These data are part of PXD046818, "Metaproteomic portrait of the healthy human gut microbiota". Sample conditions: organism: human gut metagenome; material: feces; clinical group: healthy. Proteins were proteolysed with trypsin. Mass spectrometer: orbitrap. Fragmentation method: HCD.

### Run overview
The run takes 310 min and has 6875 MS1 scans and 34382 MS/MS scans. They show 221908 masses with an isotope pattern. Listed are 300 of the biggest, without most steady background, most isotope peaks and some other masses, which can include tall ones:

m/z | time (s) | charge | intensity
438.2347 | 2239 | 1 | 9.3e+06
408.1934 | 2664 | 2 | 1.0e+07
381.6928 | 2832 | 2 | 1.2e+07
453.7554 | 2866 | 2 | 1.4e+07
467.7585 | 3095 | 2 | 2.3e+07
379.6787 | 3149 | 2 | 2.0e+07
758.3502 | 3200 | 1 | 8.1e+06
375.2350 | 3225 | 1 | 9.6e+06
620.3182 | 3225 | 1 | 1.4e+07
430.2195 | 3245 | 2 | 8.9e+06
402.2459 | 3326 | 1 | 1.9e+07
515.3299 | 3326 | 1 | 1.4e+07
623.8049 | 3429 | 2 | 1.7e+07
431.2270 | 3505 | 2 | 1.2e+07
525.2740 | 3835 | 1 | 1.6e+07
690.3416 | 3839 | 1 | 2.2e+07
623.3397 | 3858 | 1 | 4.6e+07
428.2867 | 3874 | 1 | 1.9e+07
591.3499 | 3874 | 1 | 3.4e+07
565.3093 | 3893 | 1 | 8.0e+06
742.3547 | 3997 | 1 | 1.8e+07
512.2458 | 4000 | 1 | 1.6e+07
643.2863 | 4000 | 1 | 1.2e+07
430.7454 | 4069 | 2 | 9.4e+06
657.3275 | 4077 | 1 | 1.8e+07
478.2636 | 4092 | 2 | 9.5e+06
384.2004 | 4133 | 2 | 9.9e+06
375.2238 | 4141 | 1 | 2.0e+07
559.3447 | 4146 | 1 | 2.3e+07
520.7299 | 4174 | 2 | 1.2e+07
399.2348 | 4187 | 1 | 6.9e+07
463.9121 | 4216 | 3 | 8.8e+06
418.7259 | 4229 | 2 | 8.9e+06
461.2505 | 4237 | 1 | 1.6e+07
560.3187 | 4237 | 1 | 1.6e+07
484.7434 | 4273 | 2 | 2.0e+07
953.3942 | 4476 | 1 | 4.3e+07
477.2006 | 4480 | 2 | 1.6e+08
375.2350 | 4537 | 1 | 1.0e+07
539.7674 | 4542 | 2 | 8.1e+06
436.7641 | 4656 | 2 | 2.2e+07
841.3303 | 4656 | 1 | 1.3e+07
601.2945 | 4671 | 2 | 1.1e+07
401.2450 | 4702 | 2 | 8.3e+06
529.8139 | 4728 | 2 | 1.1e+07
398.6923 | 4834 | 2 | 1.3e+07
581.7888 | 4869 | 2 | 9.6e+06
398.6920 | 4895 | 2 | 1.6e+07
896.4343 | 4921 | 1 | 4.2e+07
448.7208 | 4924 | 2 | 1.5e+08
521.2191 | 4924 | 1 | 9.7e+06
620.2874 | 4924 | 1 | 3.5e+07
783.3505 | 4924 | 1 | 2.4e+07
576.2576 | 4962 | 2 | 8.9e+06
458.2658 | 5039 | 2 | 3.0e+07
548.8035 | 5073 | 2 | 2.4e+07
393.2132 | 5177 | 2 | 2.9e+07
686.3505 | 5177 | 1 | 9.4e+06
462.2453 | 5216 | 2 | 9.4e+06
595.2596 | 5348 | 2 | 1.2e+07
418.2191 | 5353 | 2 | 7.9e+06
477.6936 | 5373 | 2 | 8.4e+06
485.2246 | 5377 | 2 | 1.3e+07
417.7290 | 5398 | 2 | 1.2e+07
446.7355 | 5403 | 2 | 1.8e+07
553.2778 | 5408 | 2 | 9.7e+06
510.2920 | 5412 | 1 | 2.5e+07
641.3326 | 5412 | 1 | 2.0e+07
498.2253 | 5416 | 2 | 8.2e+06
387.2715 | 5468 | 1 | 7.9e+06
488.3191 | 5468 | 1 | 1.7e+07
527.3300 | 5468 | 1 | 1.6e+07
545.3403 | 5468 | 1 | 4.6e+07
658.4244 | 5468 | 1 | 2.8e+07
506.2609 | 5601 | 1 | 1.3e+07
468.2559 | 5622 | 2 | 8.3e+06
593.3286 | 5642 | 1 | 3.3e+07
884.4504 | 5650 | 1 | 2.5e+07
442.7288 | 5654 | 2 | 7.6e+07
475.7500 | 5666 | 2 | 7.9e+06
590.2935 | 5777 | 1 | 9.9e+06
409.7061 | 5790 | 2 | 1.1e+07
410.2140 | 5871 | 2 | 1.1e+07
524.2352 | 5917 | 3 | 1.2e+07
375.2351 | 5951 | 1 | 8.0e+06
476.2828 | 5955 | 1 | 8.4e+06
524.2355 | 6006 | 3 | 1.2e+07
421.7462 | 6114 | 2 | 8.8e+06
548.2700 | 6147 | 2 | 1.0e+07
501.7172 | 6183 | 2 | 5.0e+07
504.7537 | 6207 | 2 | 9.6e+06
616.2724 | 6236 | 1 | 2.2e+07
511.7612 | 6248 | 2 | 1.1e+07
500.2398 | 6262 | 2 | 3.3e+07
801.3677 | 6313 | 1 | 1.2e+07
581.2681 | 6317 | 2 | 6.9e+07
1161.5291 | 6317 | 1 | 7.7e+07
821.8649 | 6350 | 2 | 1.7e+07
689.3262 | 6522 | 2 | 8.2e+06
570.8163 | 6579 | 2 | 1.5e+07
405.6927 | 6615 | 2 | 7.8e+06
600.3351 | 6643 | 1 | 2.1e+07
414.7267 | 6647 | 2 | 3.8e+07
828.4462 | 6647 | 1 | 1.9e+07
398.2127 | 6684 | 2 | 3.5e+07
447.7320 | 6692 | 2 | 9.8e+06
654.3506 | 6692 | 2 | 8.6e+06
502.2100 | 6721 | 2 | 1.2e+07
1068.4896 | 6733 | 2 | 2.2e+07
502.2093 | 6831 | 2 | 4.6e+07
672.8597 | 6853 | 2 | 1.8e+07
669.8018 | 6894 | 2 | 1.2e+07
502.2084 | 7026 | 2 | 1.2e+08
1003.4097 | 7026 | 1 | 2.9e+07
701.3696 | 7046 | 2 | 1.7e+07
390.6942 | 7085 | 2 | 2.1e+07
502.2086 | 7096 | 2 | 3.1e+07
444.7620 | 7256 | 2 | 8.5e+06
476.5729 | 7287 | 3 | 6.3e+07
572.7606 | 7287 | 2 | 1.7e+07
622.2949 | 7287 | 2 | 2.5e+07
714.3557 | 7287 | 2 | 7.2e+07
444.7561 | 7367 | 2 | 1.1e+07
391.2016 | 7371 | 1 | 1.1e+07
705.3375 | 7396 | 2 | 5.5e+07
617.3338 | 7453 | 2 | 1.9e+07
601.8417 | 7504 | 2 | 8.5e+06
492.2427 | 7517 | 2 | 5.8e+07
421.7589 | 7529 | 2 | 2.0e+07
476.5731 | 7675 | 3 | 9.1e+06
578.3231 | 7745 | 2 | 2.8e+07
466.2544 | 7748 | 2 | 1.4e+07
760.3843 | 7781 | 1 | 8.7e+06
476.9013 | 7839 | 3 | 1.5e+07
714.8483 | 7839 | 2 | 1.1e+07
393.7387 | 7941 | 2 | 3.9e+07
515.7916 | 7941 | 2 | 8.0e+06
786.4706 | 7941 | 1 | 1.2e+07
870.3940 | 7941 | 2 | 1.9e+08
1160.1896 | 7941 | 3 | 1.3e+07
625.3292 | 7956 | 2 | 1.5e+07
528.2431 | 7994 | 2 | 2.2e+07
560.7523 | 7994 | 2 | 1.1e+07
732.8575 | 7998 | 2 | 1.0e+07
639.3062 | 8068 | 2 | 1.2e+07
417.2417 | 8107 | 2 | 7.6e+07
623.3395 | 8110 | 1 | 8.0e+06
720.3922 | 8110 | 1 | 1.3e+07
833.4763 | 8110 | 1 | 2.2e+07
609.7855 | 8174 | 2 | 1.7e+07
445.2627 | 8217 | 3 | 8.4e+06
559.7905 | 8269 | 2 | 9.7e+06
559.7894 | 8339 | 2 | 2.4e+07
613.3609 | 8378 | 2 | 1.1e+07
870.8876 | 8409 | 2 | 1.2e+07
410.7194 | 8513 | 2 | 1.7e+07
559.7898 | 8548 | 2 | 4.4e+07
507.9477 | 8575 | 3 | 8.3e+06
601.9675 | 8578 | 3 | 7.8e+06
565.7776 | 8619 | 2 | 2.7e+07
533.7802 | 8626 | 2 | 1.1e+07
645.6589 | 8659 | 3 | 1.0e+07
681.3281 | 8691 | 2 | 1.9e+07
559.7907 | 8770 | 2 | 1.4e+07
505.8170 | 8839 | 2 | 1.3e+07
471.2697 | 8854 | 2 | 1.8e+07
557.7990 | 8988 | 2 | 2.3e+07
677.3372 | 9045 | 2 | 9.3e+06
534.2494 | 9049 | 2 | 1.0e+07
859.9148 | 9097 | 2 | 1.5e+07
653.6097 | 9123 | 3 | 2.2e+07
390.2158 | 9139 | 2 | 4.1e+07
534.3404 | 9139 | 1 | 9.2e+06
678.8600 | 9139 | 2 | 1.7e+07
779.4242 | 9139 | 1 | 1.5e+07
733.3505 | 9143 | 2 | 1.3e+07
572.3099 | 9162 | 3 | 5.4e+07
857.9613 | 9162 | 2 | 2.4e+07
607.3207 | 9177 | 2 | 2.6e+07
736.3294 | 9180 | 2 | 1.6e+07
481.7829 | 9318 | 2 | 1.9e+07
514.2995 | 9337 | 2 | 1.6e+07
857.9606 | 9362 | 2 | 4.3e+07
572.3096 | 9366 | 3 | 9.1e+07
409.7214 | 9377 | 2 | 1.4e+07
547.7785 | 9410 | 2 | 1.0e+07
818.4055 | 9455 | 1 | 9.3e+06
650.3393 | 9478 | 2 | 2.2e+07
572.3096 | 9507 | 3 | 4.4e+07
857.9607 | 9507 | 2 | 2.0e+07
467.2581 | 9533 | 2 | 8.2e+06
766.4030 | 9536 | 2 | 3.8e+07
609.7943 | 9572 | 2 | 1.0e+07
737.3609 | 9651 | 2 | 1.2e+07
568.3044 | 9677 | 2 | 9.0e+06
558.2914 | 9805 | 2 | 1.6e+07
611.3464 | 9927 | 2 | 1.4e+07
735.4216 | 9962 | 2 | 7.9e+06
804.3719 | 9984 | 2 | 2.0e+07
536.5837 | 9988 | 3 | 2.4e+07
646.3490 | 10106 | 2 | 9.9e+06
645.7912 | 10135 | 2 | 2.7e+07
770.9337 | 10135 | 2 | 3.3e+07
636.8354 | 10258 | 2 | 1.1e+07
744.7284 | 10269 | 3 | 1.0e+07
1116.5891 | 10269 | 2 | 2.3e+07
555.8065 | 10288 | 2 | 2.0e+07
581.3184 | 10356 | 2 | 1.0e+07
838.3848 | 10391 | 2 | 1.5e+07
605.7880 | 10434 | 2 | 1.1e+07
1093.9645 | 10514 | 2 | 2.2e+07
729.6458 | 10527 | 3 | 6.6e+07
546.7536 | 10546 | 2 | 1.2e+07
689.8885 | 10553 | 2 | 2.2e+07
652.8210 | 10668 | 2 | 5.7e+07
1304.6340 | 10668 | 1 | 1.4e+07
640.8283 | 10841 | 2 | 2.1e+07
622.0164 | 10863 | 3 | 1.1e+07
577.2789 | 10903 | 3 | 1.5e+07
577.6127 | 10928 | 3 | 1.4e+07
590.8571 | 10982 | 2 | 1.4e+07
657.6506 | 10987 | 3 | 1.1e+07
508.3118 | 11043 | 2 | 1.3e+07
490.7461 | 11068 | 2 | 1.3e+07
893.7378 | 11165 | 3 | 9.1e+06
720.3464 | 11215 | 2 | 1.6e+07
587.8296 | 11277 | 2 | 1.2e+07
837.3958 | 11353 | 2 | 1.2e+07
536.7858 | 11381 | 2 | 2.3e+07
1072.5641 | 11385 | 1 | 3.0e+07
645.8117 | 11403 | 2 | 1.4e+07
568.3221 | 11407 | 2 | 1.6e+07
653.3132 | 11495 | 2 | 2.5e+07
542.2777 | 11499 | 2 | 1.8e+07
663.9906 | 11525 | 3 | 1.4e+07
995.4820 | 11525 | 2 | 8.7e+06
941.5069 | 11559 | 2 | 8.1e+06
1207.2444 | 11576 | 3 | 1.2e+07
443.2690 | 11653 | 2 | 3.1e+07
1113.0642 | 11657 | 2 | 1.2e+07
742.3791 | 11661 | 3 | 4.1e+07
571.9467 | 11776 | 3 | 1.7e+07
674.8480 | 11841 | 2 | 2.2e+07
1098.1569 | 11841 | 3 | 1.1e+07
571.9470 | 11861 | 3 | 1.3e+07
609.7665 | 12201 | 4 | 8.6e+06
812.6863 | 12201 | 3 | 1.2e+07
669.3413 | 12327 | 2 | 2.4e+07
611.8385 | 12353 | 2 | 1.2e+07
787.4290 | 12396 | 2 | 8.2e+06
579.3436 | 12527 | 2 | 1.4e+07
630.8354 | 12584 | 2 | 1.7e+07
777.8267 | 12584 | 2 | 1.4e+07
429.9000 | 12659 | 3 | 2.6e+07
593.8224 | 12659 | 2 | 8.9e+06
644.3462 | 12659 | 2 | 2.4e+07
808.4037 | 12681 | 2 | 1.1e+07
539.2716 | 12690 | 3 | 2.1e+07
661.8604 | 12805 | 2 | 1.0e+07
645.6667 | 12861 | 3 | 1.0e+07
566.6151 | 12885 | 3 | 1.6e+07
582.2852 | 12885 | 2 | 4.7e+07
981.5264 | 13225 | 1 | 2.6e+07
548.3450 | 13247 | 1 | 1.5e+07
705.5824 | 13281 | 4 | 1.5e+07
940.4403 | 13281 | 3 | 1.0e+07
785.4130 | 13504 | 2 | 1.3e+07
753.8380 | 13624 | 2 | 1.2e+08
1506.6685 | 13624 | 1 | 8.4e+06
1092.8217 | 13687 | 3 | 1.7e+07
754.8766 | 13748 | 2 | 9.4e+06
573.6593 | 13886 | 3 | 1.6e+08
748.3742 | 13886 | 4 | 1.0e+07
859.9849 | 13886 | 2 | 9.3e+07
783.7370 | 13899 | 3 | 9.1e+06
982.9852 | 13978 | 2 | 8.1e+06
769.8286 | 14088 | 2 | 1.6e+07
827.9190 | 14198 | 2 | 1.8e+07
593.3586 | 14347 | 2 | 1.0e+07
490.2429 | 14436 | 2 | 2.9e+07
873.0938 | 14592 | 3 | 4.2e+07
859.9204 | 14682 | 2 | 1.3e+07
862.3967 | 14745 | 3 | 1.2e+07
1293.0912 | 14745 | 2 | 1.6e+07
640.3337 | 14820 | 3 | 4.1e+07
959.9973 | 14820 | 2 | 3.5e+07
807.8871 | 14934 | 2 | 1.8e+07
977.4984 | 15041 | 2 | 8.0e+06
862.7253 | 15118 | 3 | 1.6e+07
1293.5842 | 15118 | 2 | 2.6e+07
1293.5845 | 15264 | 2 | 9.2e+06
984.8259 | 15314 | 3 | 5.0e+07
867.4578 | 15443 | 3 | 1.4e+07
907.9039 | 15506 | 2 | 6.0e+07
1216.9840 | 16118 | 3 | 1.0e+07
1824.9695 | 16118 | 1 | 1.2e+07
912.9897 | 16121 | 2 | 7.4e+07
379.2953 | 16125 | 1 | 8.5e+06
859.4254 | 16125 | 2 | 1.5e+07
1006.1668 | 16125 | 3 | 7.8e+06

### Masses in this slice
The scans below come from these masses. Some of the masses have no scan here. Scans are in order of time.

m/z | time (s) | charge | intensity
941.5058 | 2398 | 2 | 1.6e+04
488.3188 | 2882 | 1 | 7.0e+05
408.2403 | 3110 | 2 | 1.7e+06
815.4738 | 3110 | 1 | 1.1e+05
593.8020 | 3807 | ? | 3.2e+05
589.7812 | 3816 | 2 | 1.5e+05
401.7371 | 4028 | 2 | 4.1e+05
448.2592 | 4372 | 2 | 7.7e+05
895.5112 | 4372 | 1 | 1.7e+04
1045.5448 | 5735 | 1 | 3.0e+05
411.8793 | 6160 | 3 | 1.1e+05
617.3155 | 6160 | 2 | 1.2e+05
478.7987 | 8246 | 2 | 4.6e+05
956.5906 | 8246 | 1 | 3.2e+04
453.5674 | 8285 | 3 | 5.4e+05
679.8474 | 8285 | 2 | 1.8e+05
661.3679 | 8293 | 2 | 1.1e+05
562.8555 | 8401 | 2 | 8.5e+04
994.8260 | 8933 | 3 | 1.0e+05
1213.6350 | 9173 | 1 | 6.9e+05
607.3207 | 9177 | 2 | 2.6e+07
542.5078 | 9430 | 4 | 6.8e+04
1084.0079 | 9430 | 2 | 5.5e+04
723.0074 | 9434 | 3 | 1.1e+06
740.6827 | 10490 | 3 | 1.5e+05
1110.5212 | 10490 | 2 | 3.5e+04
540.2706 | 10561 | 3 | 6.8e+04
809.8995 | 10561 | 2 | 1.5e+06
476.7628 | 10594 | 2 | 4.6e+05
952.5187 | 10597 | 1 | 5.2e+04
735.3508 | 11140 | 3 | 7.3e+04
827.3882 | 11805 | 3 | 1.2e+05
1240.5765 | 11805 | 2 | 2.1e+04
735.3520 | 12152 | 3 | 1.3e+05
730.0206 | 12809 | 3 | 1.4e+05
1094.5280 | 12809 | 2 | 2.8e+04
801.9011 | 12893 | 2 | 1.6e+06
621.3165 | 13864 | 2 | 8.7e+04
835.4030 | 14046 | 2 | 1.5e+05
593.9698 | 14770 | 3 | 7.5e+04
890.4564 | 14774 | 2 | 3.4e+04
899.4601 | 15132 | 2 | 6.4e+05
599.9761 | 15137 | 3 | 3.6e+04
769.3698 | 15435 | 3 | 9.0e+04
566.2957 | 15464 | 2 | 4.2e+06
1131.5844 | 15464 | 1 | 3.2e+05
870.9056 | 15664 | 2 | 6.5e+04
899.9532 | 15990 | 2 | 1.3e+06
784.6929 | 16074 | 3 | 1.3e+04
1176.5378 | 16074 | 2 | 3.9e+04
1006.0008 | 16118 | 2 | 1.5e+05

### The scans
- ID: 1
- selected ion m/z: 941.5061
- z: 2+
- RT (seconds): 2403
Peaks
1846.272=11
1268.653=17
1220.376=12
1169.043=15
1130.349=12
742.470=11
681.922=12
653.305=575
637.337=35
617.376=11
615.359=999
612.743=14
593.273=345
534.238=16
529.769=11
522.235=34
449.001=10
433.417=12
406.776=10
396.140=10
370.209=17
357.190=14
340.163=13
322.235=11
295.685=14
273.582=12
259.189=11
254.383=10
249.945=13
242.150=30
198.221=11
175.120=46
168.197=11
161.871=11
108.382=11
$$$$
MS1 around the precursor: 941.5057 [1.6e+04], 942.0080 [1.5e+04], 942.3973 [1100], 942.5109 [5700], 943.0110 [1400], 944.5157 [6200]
Putative peptide: unknown

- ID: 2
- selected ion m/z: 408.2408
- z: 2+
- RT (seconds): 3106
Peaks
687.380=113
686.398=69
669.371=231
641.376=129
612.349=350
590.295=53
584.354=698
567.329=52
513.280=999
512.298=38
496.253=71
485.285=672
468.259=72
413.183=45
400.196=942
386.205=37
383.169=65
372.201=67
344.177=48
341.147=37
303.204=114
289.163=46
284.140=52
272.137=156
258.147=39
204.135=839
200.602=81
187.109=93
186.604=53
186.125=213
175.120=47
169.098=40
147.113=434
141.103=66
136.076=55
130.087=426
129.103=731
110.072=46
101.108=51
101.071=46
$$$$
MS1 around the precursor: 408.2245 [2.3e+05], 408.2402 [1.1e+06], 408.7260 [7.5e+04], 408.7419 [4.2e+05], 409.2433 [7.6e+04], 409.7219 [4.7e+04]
Putative peptide: RDQLVGK [0.99]
Interpreted peaks:
147.113,y1
204.135,y2
303.204,y3
272.137,b2
400.196,b3
513.280,b4
612.349,b5
669.371,b6
129.103,y1-H2O
130.087,y1-NH3
186.125,y2-H2O
187.109,y2-NH3
383.169,b3-NH3
496.253,b4-NH3
372.201,a3
485.285,a4
584.354,a5
641.376,a6
101.071,Imm-Q
101.108,Imm-K

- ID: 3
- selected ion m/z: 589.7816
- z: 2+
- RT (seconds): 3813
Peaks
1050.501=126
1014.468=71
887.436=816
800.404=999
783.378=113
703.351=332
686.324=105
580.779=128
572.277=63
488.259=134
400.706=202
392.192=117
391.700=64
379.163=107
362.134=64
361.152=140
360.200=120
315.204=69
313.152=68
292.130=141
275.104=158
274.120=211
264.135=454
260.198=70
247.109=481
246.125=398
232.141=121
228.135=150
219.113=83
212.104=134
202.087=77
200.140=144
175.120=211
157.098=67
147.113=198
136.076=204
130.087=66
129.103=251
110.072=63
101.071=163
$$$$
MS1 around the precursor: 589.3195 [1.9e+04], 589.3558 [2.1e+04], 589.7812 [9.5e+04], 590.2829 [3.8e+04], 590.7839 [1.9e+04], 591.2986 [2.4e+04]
Putative peptide: QYSPNTQQGR [0.99]
Interpreted peaks:
175.120,y1
232.141,y2
360.200,y3
488.259,y4
703.351,y6
800.404,y7
400.706,y7++
887.436,y8
1050.501,y9
292.130,b2
379.163,b3
572.277,y5-NH3
686.324,y6-NH3
783.378,y7-NH3
391.700,y7-H2O++
392.192,y7-NH3++
274.120,b2-H2O
275.104,b2-NH3
361.152,b3-H2O
362.134,b3-NH3
101.071,a1
264.135,a2
580.779,parent-H2O++
212.104,int. PN
313.152,int. PNT
136.076,Imm-Y

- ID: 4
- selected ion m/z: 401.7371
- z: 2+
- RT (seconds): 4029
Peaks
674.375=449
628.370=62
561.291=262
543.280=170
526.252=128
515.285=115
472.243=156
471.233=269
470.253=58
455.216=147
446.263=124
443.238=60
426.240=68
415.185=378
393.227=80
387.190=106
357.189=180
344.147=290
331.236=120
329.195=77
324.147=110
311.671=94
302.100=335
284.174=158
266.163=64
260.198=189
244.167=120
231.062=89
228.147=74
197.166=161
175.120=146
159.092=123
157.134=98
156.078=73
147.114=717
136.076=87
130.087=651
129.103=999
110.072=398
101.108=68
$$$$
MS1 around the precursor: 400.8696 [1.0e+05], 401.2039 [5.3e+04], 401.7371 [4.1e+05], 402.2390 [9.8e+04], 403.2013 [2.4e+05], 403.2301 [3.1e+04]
Putative peptide: KLDDAIK [0.50]; or KIDDALK [0.50]
Interpreted peaks for the leading candidate:
147.114,y1
260.198,y2
331.236,y3
446.263,y4
561.291,y5
674.375,y6
472.243,b4
543.280,b5
129.103,y1-H2O
130.087,y1-NH3
455.216,b4-NH3
526.252,b5-NH3
101.108,a1
515.285,a5
393.227,parent-NH3++
231.062,int. DD
302.100,int. DDA
344.147,int. LDD
415.185,int. LDDA

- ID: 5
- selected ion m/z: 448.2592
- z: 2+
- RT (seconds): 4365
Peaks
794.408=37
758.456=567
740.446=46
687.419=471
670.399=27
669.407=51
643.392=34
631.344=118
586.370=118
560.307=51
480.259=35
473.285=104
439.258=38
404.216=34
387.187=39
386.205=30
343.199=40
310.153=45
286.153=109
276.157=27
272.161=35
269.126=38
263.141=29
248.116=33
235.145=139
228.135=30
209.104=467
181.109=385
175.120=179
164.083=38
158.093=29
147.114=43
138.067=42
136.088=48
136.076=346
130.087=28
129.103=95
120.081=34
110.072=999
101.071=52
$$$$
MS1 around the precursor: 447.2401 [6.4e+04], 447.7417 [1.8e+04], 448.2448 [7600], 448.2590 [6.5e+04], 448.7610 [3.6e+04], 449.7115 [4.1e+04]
Putative peptide: HATLGIQR [0.99]
Interpreted peaks:
175.120,y1
473.285,y4
586.370,y5
687.419,y6
758.456,y7
209.104,b2
310.153,b3
480.259,b5
158.093,y1-NH3
286.153,y2-NH3
669.407,y6-H2O
740.446,y7-H2O
181.109,a2
439.258,parent-H2O++
272.161,int. TLG
343.199,int. ATLG
101.071,Imm-Q
110.072,Imm-H

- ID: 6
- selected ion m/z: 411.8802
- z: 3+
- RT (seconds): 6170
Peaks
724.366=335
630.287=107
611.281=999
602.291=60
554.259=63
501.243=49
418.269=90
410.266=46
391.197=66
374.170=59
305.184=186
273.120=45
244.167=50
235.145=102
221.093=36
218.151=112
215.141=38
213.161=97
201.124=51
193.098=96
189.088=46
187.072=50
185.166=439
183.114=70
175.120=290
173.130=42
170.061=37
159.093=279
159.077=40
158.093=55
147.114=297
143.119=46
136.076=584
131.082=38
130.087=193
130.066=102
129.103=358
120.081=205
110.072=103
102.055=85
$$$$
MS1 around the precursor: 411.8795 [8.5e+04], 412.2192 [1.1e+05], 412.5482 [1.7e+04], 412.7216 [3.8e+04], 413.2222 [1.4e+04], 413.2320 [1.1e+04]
Putative peptide: TNREEWLSAK [0.99]
Interpreted peaks:
147.114,y1
218.151,y2
305.184,y3
418.269,y4
501.243,b4
630.287,b5
129.103,y1-H2O
130.087,y1-NH3
201.124,y2-NH3
602.291,a5
102.055,Imm-E
159.093,Imm-W

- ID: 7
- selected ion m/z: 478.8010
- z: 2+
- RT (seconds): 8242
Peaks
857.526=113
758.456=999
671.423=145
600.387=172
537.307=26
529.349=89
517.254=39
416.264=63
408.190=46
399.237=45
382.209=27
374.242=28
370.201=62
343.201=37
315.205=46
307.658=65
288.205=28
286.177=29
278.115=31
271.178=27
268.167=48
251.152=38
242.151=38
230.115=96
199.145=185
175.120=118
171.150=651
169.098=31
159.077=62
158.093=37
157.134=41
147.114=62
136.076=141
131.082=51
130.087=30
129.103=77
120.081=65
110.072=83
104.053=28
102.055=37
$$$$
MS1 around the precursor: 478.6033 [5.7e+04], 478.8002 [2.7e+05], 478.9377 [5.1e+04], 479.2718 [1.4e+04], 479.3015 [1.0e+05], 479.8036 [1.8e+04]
Putative peptide: VVSAAIQLR [0.99]
Interpreted peaks:
175.120,y1
288.205,y2
416.264,y3
529.349,y4
600.387,y5
671.423,y6
758.456,y7
857.526,y8
199.145,b2
286.177,b3
158.093,y1-NH3
271.178,y2-NH3
399.237,y3-NH3
268.167,b3-H2O
171.150,a2
131.082,int. SA-CO
159.077,int. SA
230.115,int. SAA
242.151,int. IQ
343.201,int. SAAI

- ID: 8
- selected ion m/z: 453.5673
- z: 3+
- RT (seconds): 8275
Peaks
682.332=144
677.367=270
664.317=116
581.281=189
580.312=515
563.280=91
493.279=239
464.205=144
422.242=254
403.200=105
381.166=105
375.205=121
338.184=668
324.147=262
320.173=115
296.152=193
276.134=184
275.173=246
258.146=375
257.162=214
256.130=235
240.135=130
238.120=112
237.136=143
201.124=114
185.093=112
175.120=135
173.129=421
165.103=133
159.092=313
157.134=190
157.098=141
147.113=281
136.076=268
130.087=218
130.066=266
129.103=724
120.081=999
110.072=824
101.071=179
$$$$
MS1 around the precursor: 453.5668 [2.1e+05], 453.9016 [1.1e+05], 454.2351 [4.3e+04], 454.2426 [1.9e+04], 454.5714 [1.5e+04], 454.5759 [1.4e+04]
Putative peptide: TVHWGTPSAFQK [0.99]
Interpreted peaks:
147.113,y1
275.173,y2
422.242,y3
493.279,y4
580.312,y5
677.367,y6
201.124,b2
338.184,b3
581.281,b5
682.332,b6
129.103,y1-H2O
130.087,y1-NH3
257.162,y2-H2O
258.146,y2-NH3
320.173,b3-H2O
563.280,b5-H2O
664.317,b6-H2O
173.129,a2
157.098,int. PS-CO
185.093,int. PS
237.136,int. VH
238.120,int. GTP-H2O
256.130,int. GTP
276.134,int. FQ
296.152,int. HW-CO
324.147,int. HW
381.166,int. HWG
403.200,int. PSAF
101.071,Imm-Q
110.072,Imm-H
120.081,Imm-F
159.092,Imm-W

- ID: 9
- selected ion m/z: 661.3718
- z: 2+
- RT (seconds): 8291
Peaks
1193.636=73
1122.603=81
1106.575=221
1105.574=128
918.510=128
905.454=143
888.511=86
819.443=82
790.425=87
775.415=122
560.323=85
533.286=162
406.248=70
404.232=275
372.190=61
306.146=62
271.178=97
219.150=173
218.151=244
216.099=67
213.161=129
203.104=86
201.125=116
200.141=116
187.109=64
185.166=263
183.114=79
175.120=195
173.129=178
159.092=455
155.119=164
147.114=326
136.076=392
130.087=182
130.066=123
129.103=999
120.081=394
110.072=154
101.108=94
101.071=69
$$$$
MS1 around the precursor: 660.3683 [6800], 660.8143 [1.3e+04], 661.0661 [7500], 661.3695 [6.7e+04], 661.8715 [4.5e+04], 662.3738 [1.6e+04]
Putative peptide: KAAYLNTGVWAK [0.99]
Interpreted peaks:
147.114,y1
218.151,y2
404.232,y3
560.323,y5
775.415,y7
1122.603,y10
1193.636,y11
200.141,b2
271.178,b3
819.443,b8
918.510,b9
129.103,y1-H2O
130.087,y1-NH3
201.125,y2-NH3
1105.574,y10-NH3
183.114,b2-NH3
101.108,a1
216.099,int. NT
306.146,int. AAY
372.190,int. NTGV
136.076,Imm-Y
159.092,Imm-W

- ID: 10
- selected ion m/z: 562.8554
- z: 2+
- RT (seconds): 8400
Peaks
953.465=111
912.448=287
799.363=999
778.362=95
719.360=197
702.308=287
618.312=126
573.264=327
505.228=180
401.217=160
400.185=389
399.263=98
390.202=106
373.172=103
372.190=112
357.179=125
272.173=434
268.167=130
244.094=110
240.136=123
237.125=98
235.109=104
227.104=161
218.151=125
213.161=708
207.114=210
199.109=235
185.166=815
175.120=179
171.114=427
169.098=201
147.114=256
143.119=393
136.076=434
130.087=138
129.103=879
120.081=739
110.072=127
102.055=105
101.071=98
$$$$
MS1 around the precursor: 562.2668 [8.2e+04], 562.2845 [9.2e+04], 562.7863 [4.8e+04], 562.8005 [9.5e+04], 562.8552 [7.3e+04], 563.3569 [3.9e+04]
Putative peptide: unidentified

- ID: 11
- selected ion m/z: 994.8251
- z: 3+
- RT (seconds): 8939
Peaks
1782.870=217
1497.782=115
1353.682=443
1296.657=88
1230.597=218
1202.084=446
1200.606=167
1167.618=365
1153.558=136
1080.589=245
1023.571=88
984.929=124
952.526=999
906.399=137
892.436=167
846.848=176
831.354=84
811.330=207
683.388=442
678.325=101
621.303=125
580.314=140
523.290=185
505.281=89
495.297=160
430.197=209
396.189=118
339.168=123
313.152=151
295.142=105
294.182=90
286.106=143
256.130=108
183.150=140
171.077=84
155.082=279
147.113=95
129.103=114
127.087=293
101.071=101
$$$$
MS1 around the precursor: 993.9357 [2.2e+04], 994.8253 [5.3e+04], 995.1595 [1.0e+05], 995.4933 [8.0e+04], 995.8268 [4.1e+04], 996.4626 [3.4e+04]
Putative peptide: unknown

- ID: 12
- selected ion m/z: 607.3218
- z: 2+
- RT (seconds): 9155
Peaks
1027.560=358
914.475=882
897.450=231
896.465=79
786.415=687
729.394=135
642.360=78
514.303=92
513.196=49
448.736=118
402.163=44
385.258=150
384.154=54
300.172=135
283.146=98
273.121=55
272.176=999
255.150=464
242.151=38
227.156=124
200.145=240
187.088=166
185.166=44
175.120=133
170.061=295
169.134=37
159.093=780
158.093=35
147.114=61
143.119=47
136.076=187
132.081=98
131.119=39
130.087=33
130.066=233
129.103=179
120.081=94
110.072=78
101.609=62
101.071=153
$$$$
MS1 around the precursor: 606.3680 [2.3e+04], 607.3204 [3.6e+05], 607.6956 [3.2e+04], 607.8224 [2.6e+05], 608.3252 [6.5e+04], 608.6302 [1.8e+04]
Putative peptide: WLQGSQELPR [0.99]
Interpreted peaks:
175.120,y1
272.176,y2
385.258,y3
514.303,y4
642.360,y5
729.394,y6
786.415,y7
914.475,y8
1027.560,y9
300.172,b2
158.093,y1-NH3
255.150,y2-NH3
896.465,y8-H2O
897.450,y8-NH3
448.736,y8-H2O++
242.151,int. LQ
273.121,int. QGS
402.163,int. GSQE
101.071,Imm-Q
159.093,Imm-W

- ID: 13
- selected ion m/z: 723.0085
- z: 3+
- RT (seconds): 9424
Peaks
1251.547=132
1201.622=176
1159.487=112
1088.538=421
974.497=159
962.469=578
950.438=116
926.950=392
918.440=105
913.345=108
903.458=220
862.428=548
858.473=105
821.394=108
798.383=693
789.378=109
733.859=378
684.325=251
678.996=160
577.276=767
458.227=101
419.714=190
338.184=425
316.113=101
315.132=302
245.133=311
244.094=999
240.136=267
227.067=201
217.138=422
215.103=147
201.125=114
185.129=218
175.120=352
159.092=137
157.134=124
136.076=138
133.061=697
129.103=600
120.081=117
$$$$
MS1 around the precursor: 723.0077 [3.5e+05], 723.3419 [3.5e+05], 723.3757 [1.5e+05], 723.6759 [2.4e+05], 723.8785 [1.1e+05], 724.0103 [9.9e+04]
Putative peptide: DQAEKEVVDWETRNEYR [0.99]
Interpreted peaks:
175.120,y1
338.184,y2
419.714,y6++
577.276,y8++
684.325,y10++
733.859,y11++
798.383,y12++
862.428,y13++
926.950,y14++
962.469,y15++
244.094,b2
315.132,b3
821.394,y6-NH3
950.438,y7-NH3
1251.547,y9-NH3
789.378,y12-H2O++
918.440,y14-NH3++
227.067,b2-NH3
215.103,int. VD
458.227,int. AEKE
136.076,Imm-Y
159.092,Imm-W

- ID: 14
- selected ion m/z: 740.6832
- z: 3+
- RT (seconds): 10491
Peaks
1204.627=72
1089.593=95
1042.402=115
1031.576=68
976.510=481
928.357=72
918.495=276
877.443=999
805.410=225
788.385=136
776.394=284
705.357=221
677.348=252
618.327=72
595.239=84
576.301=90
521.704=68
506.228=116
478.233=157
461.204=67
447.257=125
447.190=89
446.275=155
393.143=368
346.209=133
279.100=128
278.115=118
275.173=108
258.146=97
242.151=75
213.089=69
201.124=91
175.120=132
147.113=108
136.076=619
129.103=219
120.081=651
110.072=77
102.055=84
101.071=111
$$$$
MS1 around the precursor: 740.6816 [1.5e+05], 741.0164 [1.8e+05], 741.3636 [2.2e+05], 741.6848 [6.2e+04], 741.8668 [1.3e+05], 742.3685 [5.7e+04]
Putative peptide: M(ox)KNFM(ox)DENFLLQTETAQK [0.99]
Interpreted peaks:
147.113,y1
275.173,y2
346.209,y3
447.257,y4
576.301,y5
677.348,y6
805.410,y7
918.495,y8
1031.576,y9
928.357,b7
1042.402,b8
521.704,b8++
595.239,b9++
129.103,y1-H2O
258.146,y2-NH3
788.385,y7-NH3
101.071,Imm-Q
102.055,Imm-E
120.081,Imm-F
Apparently also in the isolation window: GGYDLVTASGDASLR, charge 2, m/z 741.37; its peaks: y1 175.120, b3 278.115, b4 393.143, y4 446.275, b5 506.228, y6 618.327, y7 705.357, y8 776.394, y9 877.443, y10 976.510, y11 1089.593, y12 1204.627

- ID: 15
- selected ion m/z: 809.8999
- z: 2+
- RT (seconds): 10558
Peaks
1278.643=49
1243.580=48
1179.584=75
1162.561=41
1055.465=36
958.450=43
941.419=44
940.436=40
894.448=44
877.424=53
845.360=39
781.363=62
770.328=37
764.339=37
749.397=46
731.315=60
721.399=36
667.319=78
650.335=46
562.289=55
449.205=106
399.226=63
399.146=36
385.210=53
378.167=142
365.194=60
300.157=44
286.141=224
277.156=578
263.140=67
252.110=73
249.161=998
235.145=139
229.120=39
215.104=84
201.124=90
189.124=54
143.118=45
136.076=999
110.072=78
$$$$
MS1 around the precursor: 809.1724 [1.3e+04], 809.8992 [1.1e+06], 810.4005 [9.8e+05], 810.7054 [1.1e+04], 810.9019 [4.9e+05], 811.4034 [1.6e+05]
Putative peptide: IYVDAVINHM(ox)SGNAV [0.90]; or IYVDAVINH(ox)MSGNAV [0.05]
Interpreted peaks for the leading candidate:
189.124,y2
731.315,y7
845.360,y8
958.450,y9
1243.580,y12
277.156,b2
562.289,b5
286.141,y3-NH3
667.319,y7-CH4SO
781.363,y8-CH4SO
894.448,y9-CH4SO
940.436,y9-H2O
941.419,y9-NH3
1179.584,y12-CH4SO
1278.643,y13-CH4SO
249.161,a2
215.104,int. VD
235.145,int. YV-CO
252.110,int. NH
263.140,int. YV
365.194,int. INH
378.167,int. YVD
385.210,int. VDAV
399.146,int. NHM(ox)
399.226,int. DAVI
449.205,int. YVDA
110.072,Imm-H
136.076,Imm-Y

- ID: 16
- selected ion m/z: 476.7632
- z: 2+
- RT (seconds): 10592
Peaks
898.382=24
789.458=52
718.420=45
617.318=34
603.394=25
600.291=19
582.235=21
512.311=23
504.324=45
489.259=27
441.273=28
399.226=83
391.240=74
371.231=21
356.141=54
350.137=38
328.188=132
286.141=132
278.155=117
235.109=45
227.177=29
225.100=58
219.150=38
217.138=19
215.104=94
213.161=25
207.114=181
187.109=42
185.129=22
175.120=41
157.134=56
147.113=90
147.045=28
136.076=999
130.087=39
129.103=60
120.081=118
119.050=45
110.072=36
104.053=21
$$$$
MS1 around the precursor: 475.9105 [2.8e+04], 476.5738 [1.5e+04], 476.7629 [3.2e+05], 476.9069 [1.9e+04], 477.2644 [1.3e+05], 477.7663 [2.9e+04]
Putative peptide: YADVLLMK [0.99]
Interpreted peaks:
147.113,y1
278.155,y2
391.240,y3
504.324,y4
603.394,y5
718.420,y6
789.458,y7
235.109,b2
350.137,b3
129.103,y1-H2O
130.087,y1-NH3
207.114,a2
187.109,int. DV-CO
213.161,int. VL
215.104,int. DV
227.177,int. LL
286.141,int. ADV
328.188,int. DVL
399.226,int. ADVL
441.273,int. DVLL
104.053,Imm-M
136.076,Imm-Y

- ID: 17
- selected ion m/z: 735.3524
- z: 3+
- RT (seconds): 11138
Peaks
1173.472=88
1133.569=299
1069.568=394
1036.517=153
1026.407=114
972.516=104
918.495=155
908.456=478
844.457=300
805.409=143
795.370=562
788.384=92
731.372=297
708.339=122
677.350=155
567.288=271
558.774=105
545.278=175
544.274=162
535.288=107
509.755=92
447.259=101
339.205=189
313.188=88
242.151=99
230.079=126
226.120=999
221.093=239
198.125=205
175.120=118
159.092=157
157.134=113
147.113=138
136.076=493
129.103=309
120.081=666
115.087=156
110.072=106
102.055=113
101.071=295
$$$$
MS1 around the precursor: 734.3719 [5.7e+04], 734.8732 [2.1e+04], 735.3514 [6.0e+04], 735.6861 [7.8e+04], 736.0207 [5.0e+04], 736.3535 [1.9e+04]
Relative to scan 14, the neutral mass is about 15.99 Da lighter. The peaks in common include scan 14's y1, y4, y6, y7 and y8. Shifted by that mass: that scan's b8 to 1026.407.
Putative peptide: MKNFM(ox)DENFLLQTETAQK [0.55]; or M(ox)KNFMDENFLLQTETAQK [0.30]
Interpreted peaks for the leading candidate:
147.113,y1
447.259,y4
677.350,y6
805.409,y7
918.495,y8
1026.407,b8
1173.472,b9
129.103,y1-H2O
788.384,y7-NH3
101.071,Imm-Q
102.055,Imm-E
120.081,Imm-F
Apparently also in the isolation window: YGIPQISTGDM(ox)LR, charge 2, m/z 733.87; its peaks: y1 175.120, b2 221.093, y6 708.339, y7 795.370, y8 908.456, y9 1036.517, y10 1133.569

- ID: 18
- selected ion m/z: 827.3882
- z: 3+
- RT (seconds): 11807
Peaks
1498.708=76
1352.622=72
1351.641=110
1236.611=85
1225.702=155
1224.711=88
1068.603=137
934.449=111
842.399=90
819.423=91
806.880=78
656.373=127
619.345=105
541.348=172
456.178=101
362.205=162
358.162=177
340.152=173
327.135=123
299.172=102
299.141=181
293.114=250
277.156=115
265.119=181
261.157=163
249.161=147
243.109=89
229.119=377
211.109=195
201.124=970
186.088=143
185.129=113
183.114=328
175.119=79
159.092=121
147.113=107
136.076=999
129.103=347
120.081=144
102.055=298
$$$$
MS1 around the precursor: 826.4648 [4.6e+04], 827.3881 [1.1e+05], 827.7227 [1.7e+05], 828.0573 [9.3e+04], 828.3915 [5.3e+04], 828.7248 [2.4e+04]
Putative peptide: EVEYYLANFDSSKDAESGLTNK [0.99]
Interpreted peaks:
147.113,y1
261.157,y2
362.205,y3
619.345,y6
819.423,y8
934.449,y9
1236.611,y12
1351.641,y13
1498.708,y14
806.880,y15++
842.399,y16++
229.119,b2
358.162,b3
129.103,y1-H2O
211.109,b2-H2O
340.152,b3-H2O
102.055,a1
201.124,a2
185.129,int. LA
186.088,int. AN
249.161,int. YL-CO
265.119,int. EY-CO
277.156,int. YL
293.114,int. EY
299.141,int. YY-CO
299.172,int. LAN
327.135,int. YY
456.178,int. EYY
120.081,Imm-F
136.076,Imm-Y

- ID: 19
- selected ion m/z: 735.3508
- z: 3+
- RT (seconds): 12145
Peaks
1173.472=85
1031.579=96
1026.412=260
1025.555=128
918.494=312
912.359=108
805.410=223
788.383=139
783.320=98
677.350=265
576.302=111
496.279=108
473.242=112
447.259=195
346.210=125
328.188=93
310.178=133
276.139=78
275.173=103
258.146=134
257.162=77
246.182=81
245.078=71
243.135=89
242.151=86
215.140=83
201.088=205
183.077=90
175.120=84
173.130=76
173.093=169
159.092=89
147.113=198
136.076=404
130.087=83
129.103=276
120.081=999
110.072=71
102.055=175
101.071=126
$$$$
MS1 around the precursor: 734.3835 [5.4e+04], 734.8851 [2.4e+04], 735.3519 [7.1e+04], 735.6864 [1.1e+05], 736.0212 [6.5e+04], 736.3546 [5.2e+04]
Against scan 14, the neutral mass is about 16.00 Da lighter. Recurring here: that scan's y2, y3, y4, y5, y6, y7, y8 and y9. Moved by the same mass: that scan's b7 to 912.359, b8 to 1026.412.
Putative peptide: M(ox)KNFMDENFLLQTETAQK [0.85]; or MKNFM(ox)DENFLLQTETAQK [0.10]
Interpreted peaks for the leading candidate:
147.113,y1
275.173,y2
346.210,y3
447.259,y4
576.302,y5
677.350,y6
805.410,y7
918.494,y8
1031.579,y9
276.139,b2
783.320,b6
912.359,b7
1026.412,b8
1173.472,b9
129.103,y1-H2O
130.087,y1-NH3
257.162,y2-H2O
258.146,y2-NH3
788.383,y7-NH3
173.093,int. TA
242.151,int. LQ
245.078,int. DE
101.071,Imm-Q
102.055,Imm-E
120.081,Imm-F

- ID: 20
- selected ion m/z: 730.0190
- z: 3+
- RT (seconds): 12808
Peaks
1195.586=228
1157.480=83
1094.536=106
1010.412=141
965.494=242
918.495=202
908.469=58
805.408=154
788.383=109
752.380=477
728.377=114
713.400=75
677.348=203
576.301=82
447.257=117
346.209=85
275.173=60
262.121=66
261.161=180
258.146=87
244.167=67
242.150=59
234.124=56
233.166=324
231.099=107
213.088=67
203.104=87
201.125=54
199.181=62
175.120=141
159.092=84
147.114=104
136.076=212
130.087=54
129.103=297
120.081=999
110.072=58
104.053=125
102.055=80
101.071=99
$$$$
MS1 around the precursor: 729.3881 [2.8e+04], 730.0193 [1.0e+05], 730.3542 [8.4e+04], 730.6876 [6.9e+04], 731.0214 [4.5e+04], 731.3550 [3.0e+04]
Compared with scan 19, the neutral mass is about 16.00 Da lighter. Shared peaks include scan 19's y1, y2, y3, y4, y5, y6, y7 and y8. Moved by the same mass: that scan's b8 to 1010.412, b9 to 1157.480.
Putative peptide: MKNFMDENFLLQTETAQK [0.99]
Interpreted peaks:
147.114,y1
275.173,y2
346.209,y3
447.257,y4
576.301,y5
677.348,y6
805.408,y7
918.495,y8
1010.412,b8
1157.480,b9
129.103,y1-H2O
130.087,y1-NH3
258.146,y2-NH3
788.383,y7-NH3
1094.536,parent++
203.104,int. TE-CO
213.088,int. TE-H2O
231.099,int. TE
233.166,int. FL-CO
234.124,int. NF-CO
242.150,int. LQ
261.161,int. FL
262.121,int. NF
101.071,Imm-Q
102.055,Imm-E
104.053,Imm-M
120.081,Imm-F

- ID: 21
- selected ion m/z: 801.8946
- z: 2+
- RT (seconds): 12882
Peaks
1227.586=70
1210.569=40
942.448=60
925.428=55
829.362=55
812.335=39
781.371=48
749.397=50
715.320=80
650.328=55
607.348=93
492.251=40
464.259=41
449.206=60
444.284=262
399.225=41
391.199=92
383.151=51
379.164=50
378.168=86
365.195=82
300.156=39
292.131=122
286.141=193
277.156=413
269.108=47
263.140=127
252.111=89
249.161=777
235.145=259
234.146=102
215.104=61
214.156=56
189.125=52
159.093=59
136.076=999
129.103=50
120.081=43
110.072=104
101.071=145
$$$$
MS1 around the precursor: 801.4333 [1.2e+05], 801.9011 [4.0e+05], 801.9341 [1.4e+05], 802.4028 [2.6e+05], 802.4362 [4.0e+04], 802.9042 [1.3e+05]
Compared with scan 15, this peptide measures about 16.01 Da lighter. Recurring here: that scan's b2 and y2. Shifted by that mass: that scan's y7 to 715.320, y8 to 829.362, y9 to 942.448, y12 to 1227.586.
Putative peptide: IYVDAVINHMSGNAV [0.85]
Interpreted peaks:
189.125,y2
715.320,y7
829.362,y8
942.448,y9
1227.586,y12
277.156,b2
286.141,y3-NH3
812.335,y8-NH3
925.428,y9-NH3
1210.569,y12-NH3
249.161,a2
215.104,int. VD
235.145,int. YV-CO
252.111,int. NH
263.140,int. YV
269.108,int. HM
365.195,int. INH
378.168,int. YVD
383.151,int. NHM
399.225,int. DAVI
449.206,int. YVDA
464.259,int. VINH
110.072,Imm-H
136.076,Imm-Y

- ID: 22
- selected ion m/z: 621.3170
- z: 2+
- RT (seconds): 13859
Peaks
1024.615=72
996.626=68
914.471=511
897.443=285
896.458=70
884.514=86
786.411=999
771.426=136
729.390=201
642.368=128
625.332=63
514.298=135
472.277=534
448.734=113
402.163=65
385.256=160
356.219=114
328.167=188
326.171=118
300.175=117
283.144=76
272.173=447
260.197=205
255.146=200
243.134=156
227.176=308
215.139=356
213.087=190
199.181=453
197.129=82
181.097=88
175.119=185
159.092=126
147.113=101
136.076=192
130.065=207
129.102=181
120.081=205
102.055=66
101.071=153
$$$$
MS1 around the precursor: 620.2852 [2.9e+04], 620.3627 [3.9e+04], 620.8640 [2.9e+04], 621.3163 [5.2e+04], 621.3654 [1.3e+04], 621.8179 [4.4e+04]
Against scan 12, the neutral mass is about 27.99 Da heavier. The peaks in common include that scan's y1, y2, y3, y4, y6, y7 and y8. Moved by the same mass: scan 12's b2 to 328.167.
Putative peptide: (fo)-WLQGSQELPR [0.90]
Interpreted peaks:
175.119,y1
272.173,y2
385.256,y3
514.298,y4
729.390,y6
786.411,y7
914.471,y8
328.167,b2
255.146,y2-NH3
625.332,y5-NH3
896.458,y8-H2O
897.443,y8-NH3
448.734,y8-H2O++
215.139,int. EL-CO
243.134,int. EL
402.163,int. GSQE
101.071,Imm-Q
102.055,Imm-E
159.092,Imm-W

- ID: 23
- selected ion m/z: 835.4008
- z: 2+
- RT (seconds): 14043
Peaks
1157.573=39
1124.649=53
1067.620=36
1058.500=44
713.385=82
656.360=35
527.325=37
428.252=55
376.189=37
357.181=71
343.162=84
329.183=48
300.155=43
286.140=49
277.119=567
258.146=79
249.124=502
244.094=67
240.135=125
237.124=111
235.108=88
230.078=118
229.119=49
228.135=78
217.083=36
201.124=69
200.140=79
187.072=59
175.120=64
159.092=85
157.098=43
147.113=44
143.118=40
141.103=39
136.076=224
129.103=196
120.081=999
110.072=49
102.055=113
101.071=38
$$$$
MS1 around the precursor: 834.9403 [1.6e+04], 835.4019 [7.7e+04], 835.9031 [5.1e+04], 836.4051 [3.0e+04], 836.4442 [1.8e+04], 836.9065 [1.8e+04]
Putative peptide: unassigned

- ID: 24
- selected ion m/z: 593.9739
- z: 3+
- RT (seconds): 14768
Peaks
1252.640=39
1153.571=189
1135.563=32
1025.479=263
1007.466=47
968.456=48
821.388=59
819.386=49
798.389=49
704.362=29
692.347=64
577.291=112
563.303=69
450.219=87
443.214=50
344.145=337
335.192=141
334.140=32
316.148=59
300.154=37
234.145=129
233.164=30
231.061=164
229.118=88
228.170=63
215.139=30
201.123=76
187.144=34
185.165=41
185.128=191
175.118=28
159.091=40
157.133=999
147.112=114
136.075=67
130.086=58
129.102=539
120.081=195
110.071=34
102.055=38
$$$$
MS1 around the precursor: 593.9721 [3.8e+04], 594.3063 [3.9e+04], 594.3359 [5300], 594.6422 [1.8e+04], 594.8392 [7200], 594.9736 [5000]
Putative peptide: AIDDLVKGFEELDTSK [0.99]
Interpreted peaks:
147.112,y1
234.145,y2
335.192,y3
450.219,y4
563.303,y5
692.347,y6
821.388,y7
968.456,y8
1025.479,y9
1153.571,y10
577.291,y10++
1252.640,y11
798.389,y14++
185.128,b2
300.154,b3
129.102,y1-H2O
130.086,y1-NH3
1007.466,y9-H2O
1135.563,y10-H2O
157.133,a2
201.123,int. ID-CO
228.170,int. VK
229.118,int. ID
231.061,int. DD
334.140,int. GFE
344.145,int. IDD
443.214,int. DDLV
102.055,Imm-E
120.081,Imm-F

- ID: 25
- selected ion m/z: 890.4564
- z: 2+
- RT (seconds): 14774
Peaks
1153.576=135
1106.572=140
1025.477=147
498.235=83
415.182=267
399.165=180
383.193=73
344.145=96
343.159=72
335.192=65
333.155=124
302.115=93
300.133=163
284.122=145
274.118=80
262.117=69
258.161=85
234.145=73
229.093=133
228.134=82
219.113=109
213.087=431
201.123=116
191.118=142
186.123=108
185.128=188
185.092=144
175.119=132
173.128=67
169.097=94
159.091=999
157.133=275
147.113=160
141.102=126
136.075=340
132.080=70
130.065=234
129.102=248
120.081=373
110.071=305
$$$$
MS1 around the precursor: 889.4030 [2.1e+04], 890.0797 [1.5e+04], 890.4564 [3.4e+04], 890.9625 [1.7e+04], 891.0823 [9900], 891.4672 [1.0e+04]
Same neutral mass as scan 24, in a different charge state and at about the same time. Shared peaks include that scan's b2, y1, y2, y3, y9 and y10.
Putative peptide: AIDDLVKGFEELDTSK [0.90]
Interpreted peaks:
147.113,y1
234.145,y2
335.192,y3
1025.477,y9
1153.576,y10
185.128,b2
415.182,b4
129.102,y1-H2O
157.133,a2
344.145,int. IDD
120.081,Imm-F

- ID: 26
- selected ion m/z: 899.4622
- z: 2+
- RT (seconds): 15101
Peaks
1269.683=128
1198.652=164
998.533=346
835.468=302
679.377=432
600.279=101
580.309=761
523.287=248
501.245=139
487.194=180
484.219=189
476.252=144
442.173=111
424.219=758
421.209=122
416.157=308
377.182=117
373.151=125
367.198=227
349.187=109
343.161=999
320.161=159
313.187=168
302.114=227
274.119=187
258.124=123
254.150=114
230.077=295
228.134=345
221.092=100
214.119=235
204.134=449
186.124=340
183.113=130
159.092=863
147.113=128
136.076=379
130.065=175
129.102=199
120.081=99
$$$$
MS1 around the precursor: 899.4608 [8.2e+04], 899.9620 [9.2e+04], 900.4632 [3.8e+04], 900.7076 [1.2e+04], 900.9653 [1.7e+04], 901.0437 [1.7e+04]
Putative peptide: INDWASIYGVVGVGYGK [0.99]
Interpreted peaks:
147.113,y1
204.134,y2
367.198,y3
424.219,y4
523.287,y5
580.309,y6
679.377,y7
835.468,y9
998.533,y10
1198.652,y12
1269.683,y13
228.134,b2
343.161,b3
600.279,b5
129.102,y1-H2O
186.124,y2-H2O
349.187,y3-H2O
214.119,int. GVG
221.092,int. YG
230.077,int. ND
258.124,int. WA
274.119,int. DW-CO
302.114,int. DW
313.187,int. GVVG
320.161,int. YGV
373.151,int. DWA
377.182,int. GVGY
416.157,int. NDW
421.209,int. SIYG
487.194,int. NDWA
136.076,Imm-Y
159.092,Imm-W

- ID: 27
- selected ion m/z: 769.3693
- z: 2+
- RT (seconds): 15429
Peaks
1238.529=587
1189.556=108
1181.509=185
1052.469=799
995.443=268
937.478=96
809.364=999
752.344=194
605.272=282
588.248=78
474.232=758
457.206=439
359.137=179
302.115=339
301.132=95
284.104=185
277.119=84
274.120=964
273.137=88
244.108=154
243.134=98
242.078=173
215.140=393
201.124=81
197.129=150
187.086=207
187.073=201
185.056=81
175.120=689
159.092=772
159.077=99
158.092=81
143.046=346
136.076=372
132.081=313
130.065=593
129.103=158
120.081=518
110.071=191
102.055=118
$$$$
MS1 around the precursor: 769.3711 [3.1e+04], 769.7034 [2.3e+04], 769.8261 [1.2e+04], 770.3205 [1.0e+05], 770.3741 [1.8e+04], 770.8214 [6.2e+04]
Putative peptide: no reliable match

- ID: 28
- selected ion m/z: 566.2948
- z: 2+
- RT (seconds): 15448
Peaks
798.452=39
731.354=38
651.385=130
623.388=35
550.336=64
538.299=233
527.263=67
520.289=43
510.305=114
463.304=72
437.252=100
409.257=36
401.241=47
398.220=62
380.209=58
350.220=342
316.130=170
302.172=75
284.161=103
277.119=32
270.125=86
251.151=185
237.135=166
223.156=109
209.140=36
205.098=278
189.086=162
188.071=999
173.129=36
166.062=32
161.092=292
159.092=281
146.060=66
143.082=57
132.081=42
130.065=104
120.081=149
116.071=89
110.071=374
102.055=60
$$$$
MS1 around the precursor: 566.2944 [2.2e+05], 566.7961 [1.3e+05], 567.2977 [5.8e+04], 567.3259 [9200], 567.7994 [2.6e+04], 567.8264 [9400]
Putative peptide: TSIVHLFEW [0.99]
Interpreted peaks:
205.098,y1
731.354,y5
189.086,b2
302.172,b3
401.241,b4
538.299,b5
651.385,b6
798.452,b7
316.130,y2-H2O
284.161,b3-H2O
520.289,b5-H2O
161.092,a2
510.305,a5
623.388,a6
209.140,int. VH-CO
223.156,int. HL-CO
237.135,int. VH
251.151,int. HL
277.119,int. FE
350.220,int. IVH
398.220,int. HLF
437.252,int. SIVH
463.304,int. IVHL
527.263,int. HLFE
102.055,Imm-E
110.071,Imm-H
120.081,Imm-F
159.092,Imm-W

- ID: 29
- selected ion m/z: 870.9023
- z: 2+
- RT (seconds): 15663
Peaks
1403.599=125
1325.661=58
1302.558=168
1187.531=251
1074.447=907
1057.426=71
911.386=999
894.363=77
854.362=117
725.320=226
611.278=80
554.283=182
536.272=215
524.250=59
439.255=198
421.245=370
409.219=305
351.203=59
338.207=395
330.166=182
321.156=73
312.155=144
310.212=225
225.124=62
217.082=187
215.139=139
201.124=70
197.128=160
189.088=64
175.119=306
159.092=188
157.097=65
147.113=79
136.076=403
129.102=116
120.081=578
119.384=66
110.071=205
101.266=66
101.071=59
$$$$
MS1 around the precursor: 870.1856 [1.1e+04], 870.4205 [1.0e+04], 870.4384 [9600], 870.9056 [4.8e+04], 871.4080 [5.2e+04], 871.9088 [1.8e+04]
Putative peptide: (pyro)-QLITDLYGENSDAYR [0.90]
Interpreted peaks:
175.119,y1
409.219,y3
524.250,y4
611.278,y5
725.320,y6
854.362,y7
911.386,y8
1074.447,y9
1187.531,y10
1302.558,y11
1403.599,y12
225.124,b2
338.207,b3
439.255,b4
554.283,b5
321.156,y2-NH3
894.363,y8-NH3
1057.426,y9-NH3
421.245,b4-H2O
536.272,b5-H2O
197.128,a2
310.212,a3
189.088,int. TD-CO
215.139,int. IT
217.082,int. TD
312.155,int. ITD-H2O
330.166,int. ITD
101.071,Imm-Q
136.076,Imm-Y

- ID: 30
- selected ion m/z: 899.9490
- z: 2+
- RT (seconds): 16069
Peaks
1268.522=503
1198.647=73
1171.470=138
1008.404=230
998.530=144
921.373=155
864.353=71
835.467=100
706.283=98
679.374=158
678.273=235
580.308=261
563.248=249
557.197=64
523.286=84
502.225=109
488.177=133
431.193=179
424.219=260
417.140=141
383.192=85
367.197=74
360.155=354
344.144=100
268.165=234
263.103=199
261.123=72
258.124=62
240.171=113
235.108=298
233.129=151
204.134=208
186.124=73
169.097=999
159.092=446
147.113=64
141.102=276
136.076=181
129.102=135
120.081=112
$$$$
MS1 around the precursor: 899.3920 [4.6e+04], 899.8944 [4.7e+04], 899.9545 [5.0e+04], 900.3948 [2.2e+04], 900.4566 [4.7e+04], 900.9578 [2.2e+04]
Compared with scan 26, the neutral mass is about 0.97 Da heavier. Recurring here: that scan's y3, y4, y5, y6, y7, y9, y10 and y12. Shifted by that mass: scan 26's b3 to 344.144.
Putative peptide: IN(deam)DWASIYGVVGVGYGK [0.98]
Interpreted peaks:
147.113,y1
204.134,y2
367.197,y3
424.219,y4
523.286,y5
580.308,y6
679.374,y7
835.467,y9
998.530,y10
1198.647,y12
344.144,b3
129.102,y1-H2O
186.124,y2-H2O
417.140,int. N(deam)DW
488.177,int. N(deam)DWA
136.076,Imm-Y
159.092,Imm-W

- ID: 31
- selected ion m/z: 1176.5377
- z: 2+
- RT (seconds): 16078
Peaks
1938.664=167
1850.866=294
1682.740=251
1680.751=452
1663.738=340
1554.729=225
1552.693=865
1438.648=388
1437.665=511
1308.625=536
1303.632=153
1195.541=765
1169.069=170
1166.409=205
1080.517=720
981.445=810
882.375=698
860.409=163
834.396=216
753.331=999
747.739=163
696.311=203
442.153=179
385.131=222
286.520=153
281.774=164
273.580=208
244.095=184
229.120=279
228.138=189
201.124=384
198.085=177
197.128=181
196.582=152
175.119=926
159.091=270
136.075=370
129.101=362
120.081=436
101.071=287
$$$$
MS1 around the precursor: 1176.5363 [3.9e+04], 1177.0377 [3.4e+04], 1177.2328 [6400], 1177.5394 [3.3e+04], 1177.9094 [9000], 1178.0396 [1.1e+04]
Putative peptide: VEDGTGLQDELDVVEGMQFDR [0.99]
Interpreted peaks:
175.119,y1
696.311,y5
753.331,y6
882.375,y7
981.445,y8
1080.517,y9
1195.541,y10
1308.625,y11
1437.665,y12
1552.693,y13
1680.751,y14
1850.866,y16
229.120,b2
1663.738,y14-NH3
201.124,a2
101.071,Imm-Q
120.081,Imm-F

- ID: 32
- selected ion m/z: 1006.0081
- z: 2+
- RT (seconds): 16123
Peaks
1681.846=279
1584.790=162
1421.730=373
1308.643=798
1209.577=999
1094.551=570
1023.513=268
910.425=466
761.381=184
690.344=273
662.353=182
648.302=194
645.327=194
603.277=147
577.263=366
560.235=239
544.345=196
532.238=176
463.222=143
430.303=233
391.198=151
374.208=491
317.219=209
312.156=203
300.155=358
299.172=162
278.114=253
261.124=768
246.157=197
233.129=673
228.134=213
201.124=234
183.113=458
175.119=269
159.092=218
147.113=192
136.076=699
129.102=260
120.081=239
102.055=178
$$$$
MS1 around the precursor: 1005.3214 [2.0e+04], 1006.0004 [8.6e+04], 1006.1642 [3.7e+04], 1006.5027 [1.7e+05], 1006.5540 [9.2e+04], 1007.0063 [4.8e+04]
Putative peptide: VTEPYLVDALSFTEAEAR [0.99]
Interpreted peaks:
175.119,y1
246.157,y2
910.425,y8
1023.513,y9
1094.551,y10
1209.577,y11
1308.643,y12
1421.730,y13
1584.790,y14
1681.846,y15
201.124,b2
183.113,b2-H2O
312.156,b3-H2O
233.129,int. PY-CO
261.124,int. PY
300.155,int. DAL
374.208,int. PYL
102.055,Imm-E
120.081,Imm-F
136.076,Imm-Y

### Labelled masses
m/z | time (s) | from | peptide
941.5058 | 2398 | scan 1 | unknown
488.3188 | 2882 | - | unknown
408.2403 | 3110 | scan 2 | RDQLVGK
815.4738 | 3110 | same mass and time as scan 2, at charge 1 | RDQLVGK
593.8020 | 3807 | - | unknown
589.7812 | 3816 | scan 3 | QYSPNTQQGR
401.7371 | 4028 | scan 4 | KLDDAIK (I or L uncertain)
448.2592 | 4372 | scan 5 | HATLGIQR
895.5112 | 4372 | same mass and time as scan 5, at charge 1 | HATLGIQR
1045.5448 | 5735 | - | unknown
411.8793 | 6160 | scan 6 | TNREEWLSAK
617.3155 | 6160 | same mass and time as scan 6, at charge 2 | TNREEWLSAK
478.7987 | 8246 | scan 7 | VVSAAIQLR
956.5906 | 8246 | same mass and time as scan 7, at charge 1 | VVSAAIQLR
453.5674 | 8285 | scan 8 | TVHWGTPSAFQK
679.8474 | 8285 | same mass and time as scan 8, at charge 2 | TVHWGTPSAFQK
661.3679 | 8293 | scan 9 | KAAYLNTGVWAK
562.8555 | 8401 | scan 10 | unknown
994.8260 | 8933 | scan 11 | unknown
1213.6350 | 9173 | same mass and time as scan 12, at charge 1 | WLQGSQELPR
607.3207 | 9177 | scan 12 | WLQGSQELPR
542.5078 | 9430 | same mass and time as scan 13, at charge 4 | DQAEKEVVDWETRNEYR
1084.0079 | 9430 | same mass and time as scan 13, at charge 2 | DQAEKEVVDWETRNEYR
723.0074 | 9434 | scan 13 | DQAEKEVVDWETRNEYR
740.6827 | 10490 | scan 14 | M(ox)KNFM(ox)DENFLLQTETAQK
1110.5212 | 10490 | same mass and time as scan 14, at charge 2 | M(ox)KNFM(ox)DENFLLQTETAQK
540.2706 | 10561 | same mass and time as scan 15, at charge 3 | IYVDAVINHM(ox)SGNAV (site uncertain)
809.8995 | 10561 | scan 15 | IYVDAVINHM(ox)SGNAV (site uncertain)
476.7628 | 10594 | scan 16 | YADVLLMK
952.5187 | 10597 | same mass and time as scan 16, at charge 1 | YADVLLMK
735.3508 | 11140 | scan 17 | MKNFM(ox)DENFLLQTETAQK (site uncertain)
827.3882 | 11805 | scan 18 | EVEYYLANFDSSKDAESGLTNK
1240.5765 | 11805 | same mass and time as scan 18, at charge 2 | EVEYYLANFDSSKDAESGLTNK
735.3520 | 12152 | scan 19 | M(ox)KNFMDENFLLQTETAQK (site uncertain)
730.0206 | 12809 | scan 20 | MKNFMDENFLLQTETAQK
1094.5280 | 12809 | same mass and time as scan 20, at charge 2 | MKNFMDENFLLQTETAQK
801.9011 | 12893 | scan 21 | IYVDAVINHMSGNAV
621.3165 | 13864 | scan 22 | (fo)-WLQGSQELPR
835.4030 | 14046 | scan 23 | unknown
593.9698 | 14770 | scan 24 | AIDDLVKGFEELDTSK
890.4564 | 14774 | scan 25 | AIDDLVKGFEELDTSK
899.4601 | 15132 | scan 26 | INDWASIYGVVGVGYGK
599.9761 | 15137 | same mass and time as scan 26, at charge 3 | INDWASIYGVVGVGYGK
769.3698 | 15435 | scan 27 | unknown
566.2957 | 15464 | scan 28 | TSIVHLFEW
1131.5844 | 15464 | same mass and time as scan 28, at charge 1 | TSIVHLFEW
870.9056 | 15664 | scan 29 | (pyro)-QLITDLYGENSDAYR
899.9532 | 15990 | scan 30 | IN(deam)DWASIYGVVGVGYGK
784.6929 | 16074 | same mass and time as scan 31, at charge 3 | VEDGTGLQDELDVVEGMQFDR
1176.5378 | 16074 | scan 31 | VEDGTGLQDELDVVEGMQFDR
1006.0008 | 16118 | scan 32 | VTEPYLVDALSFTEAEAR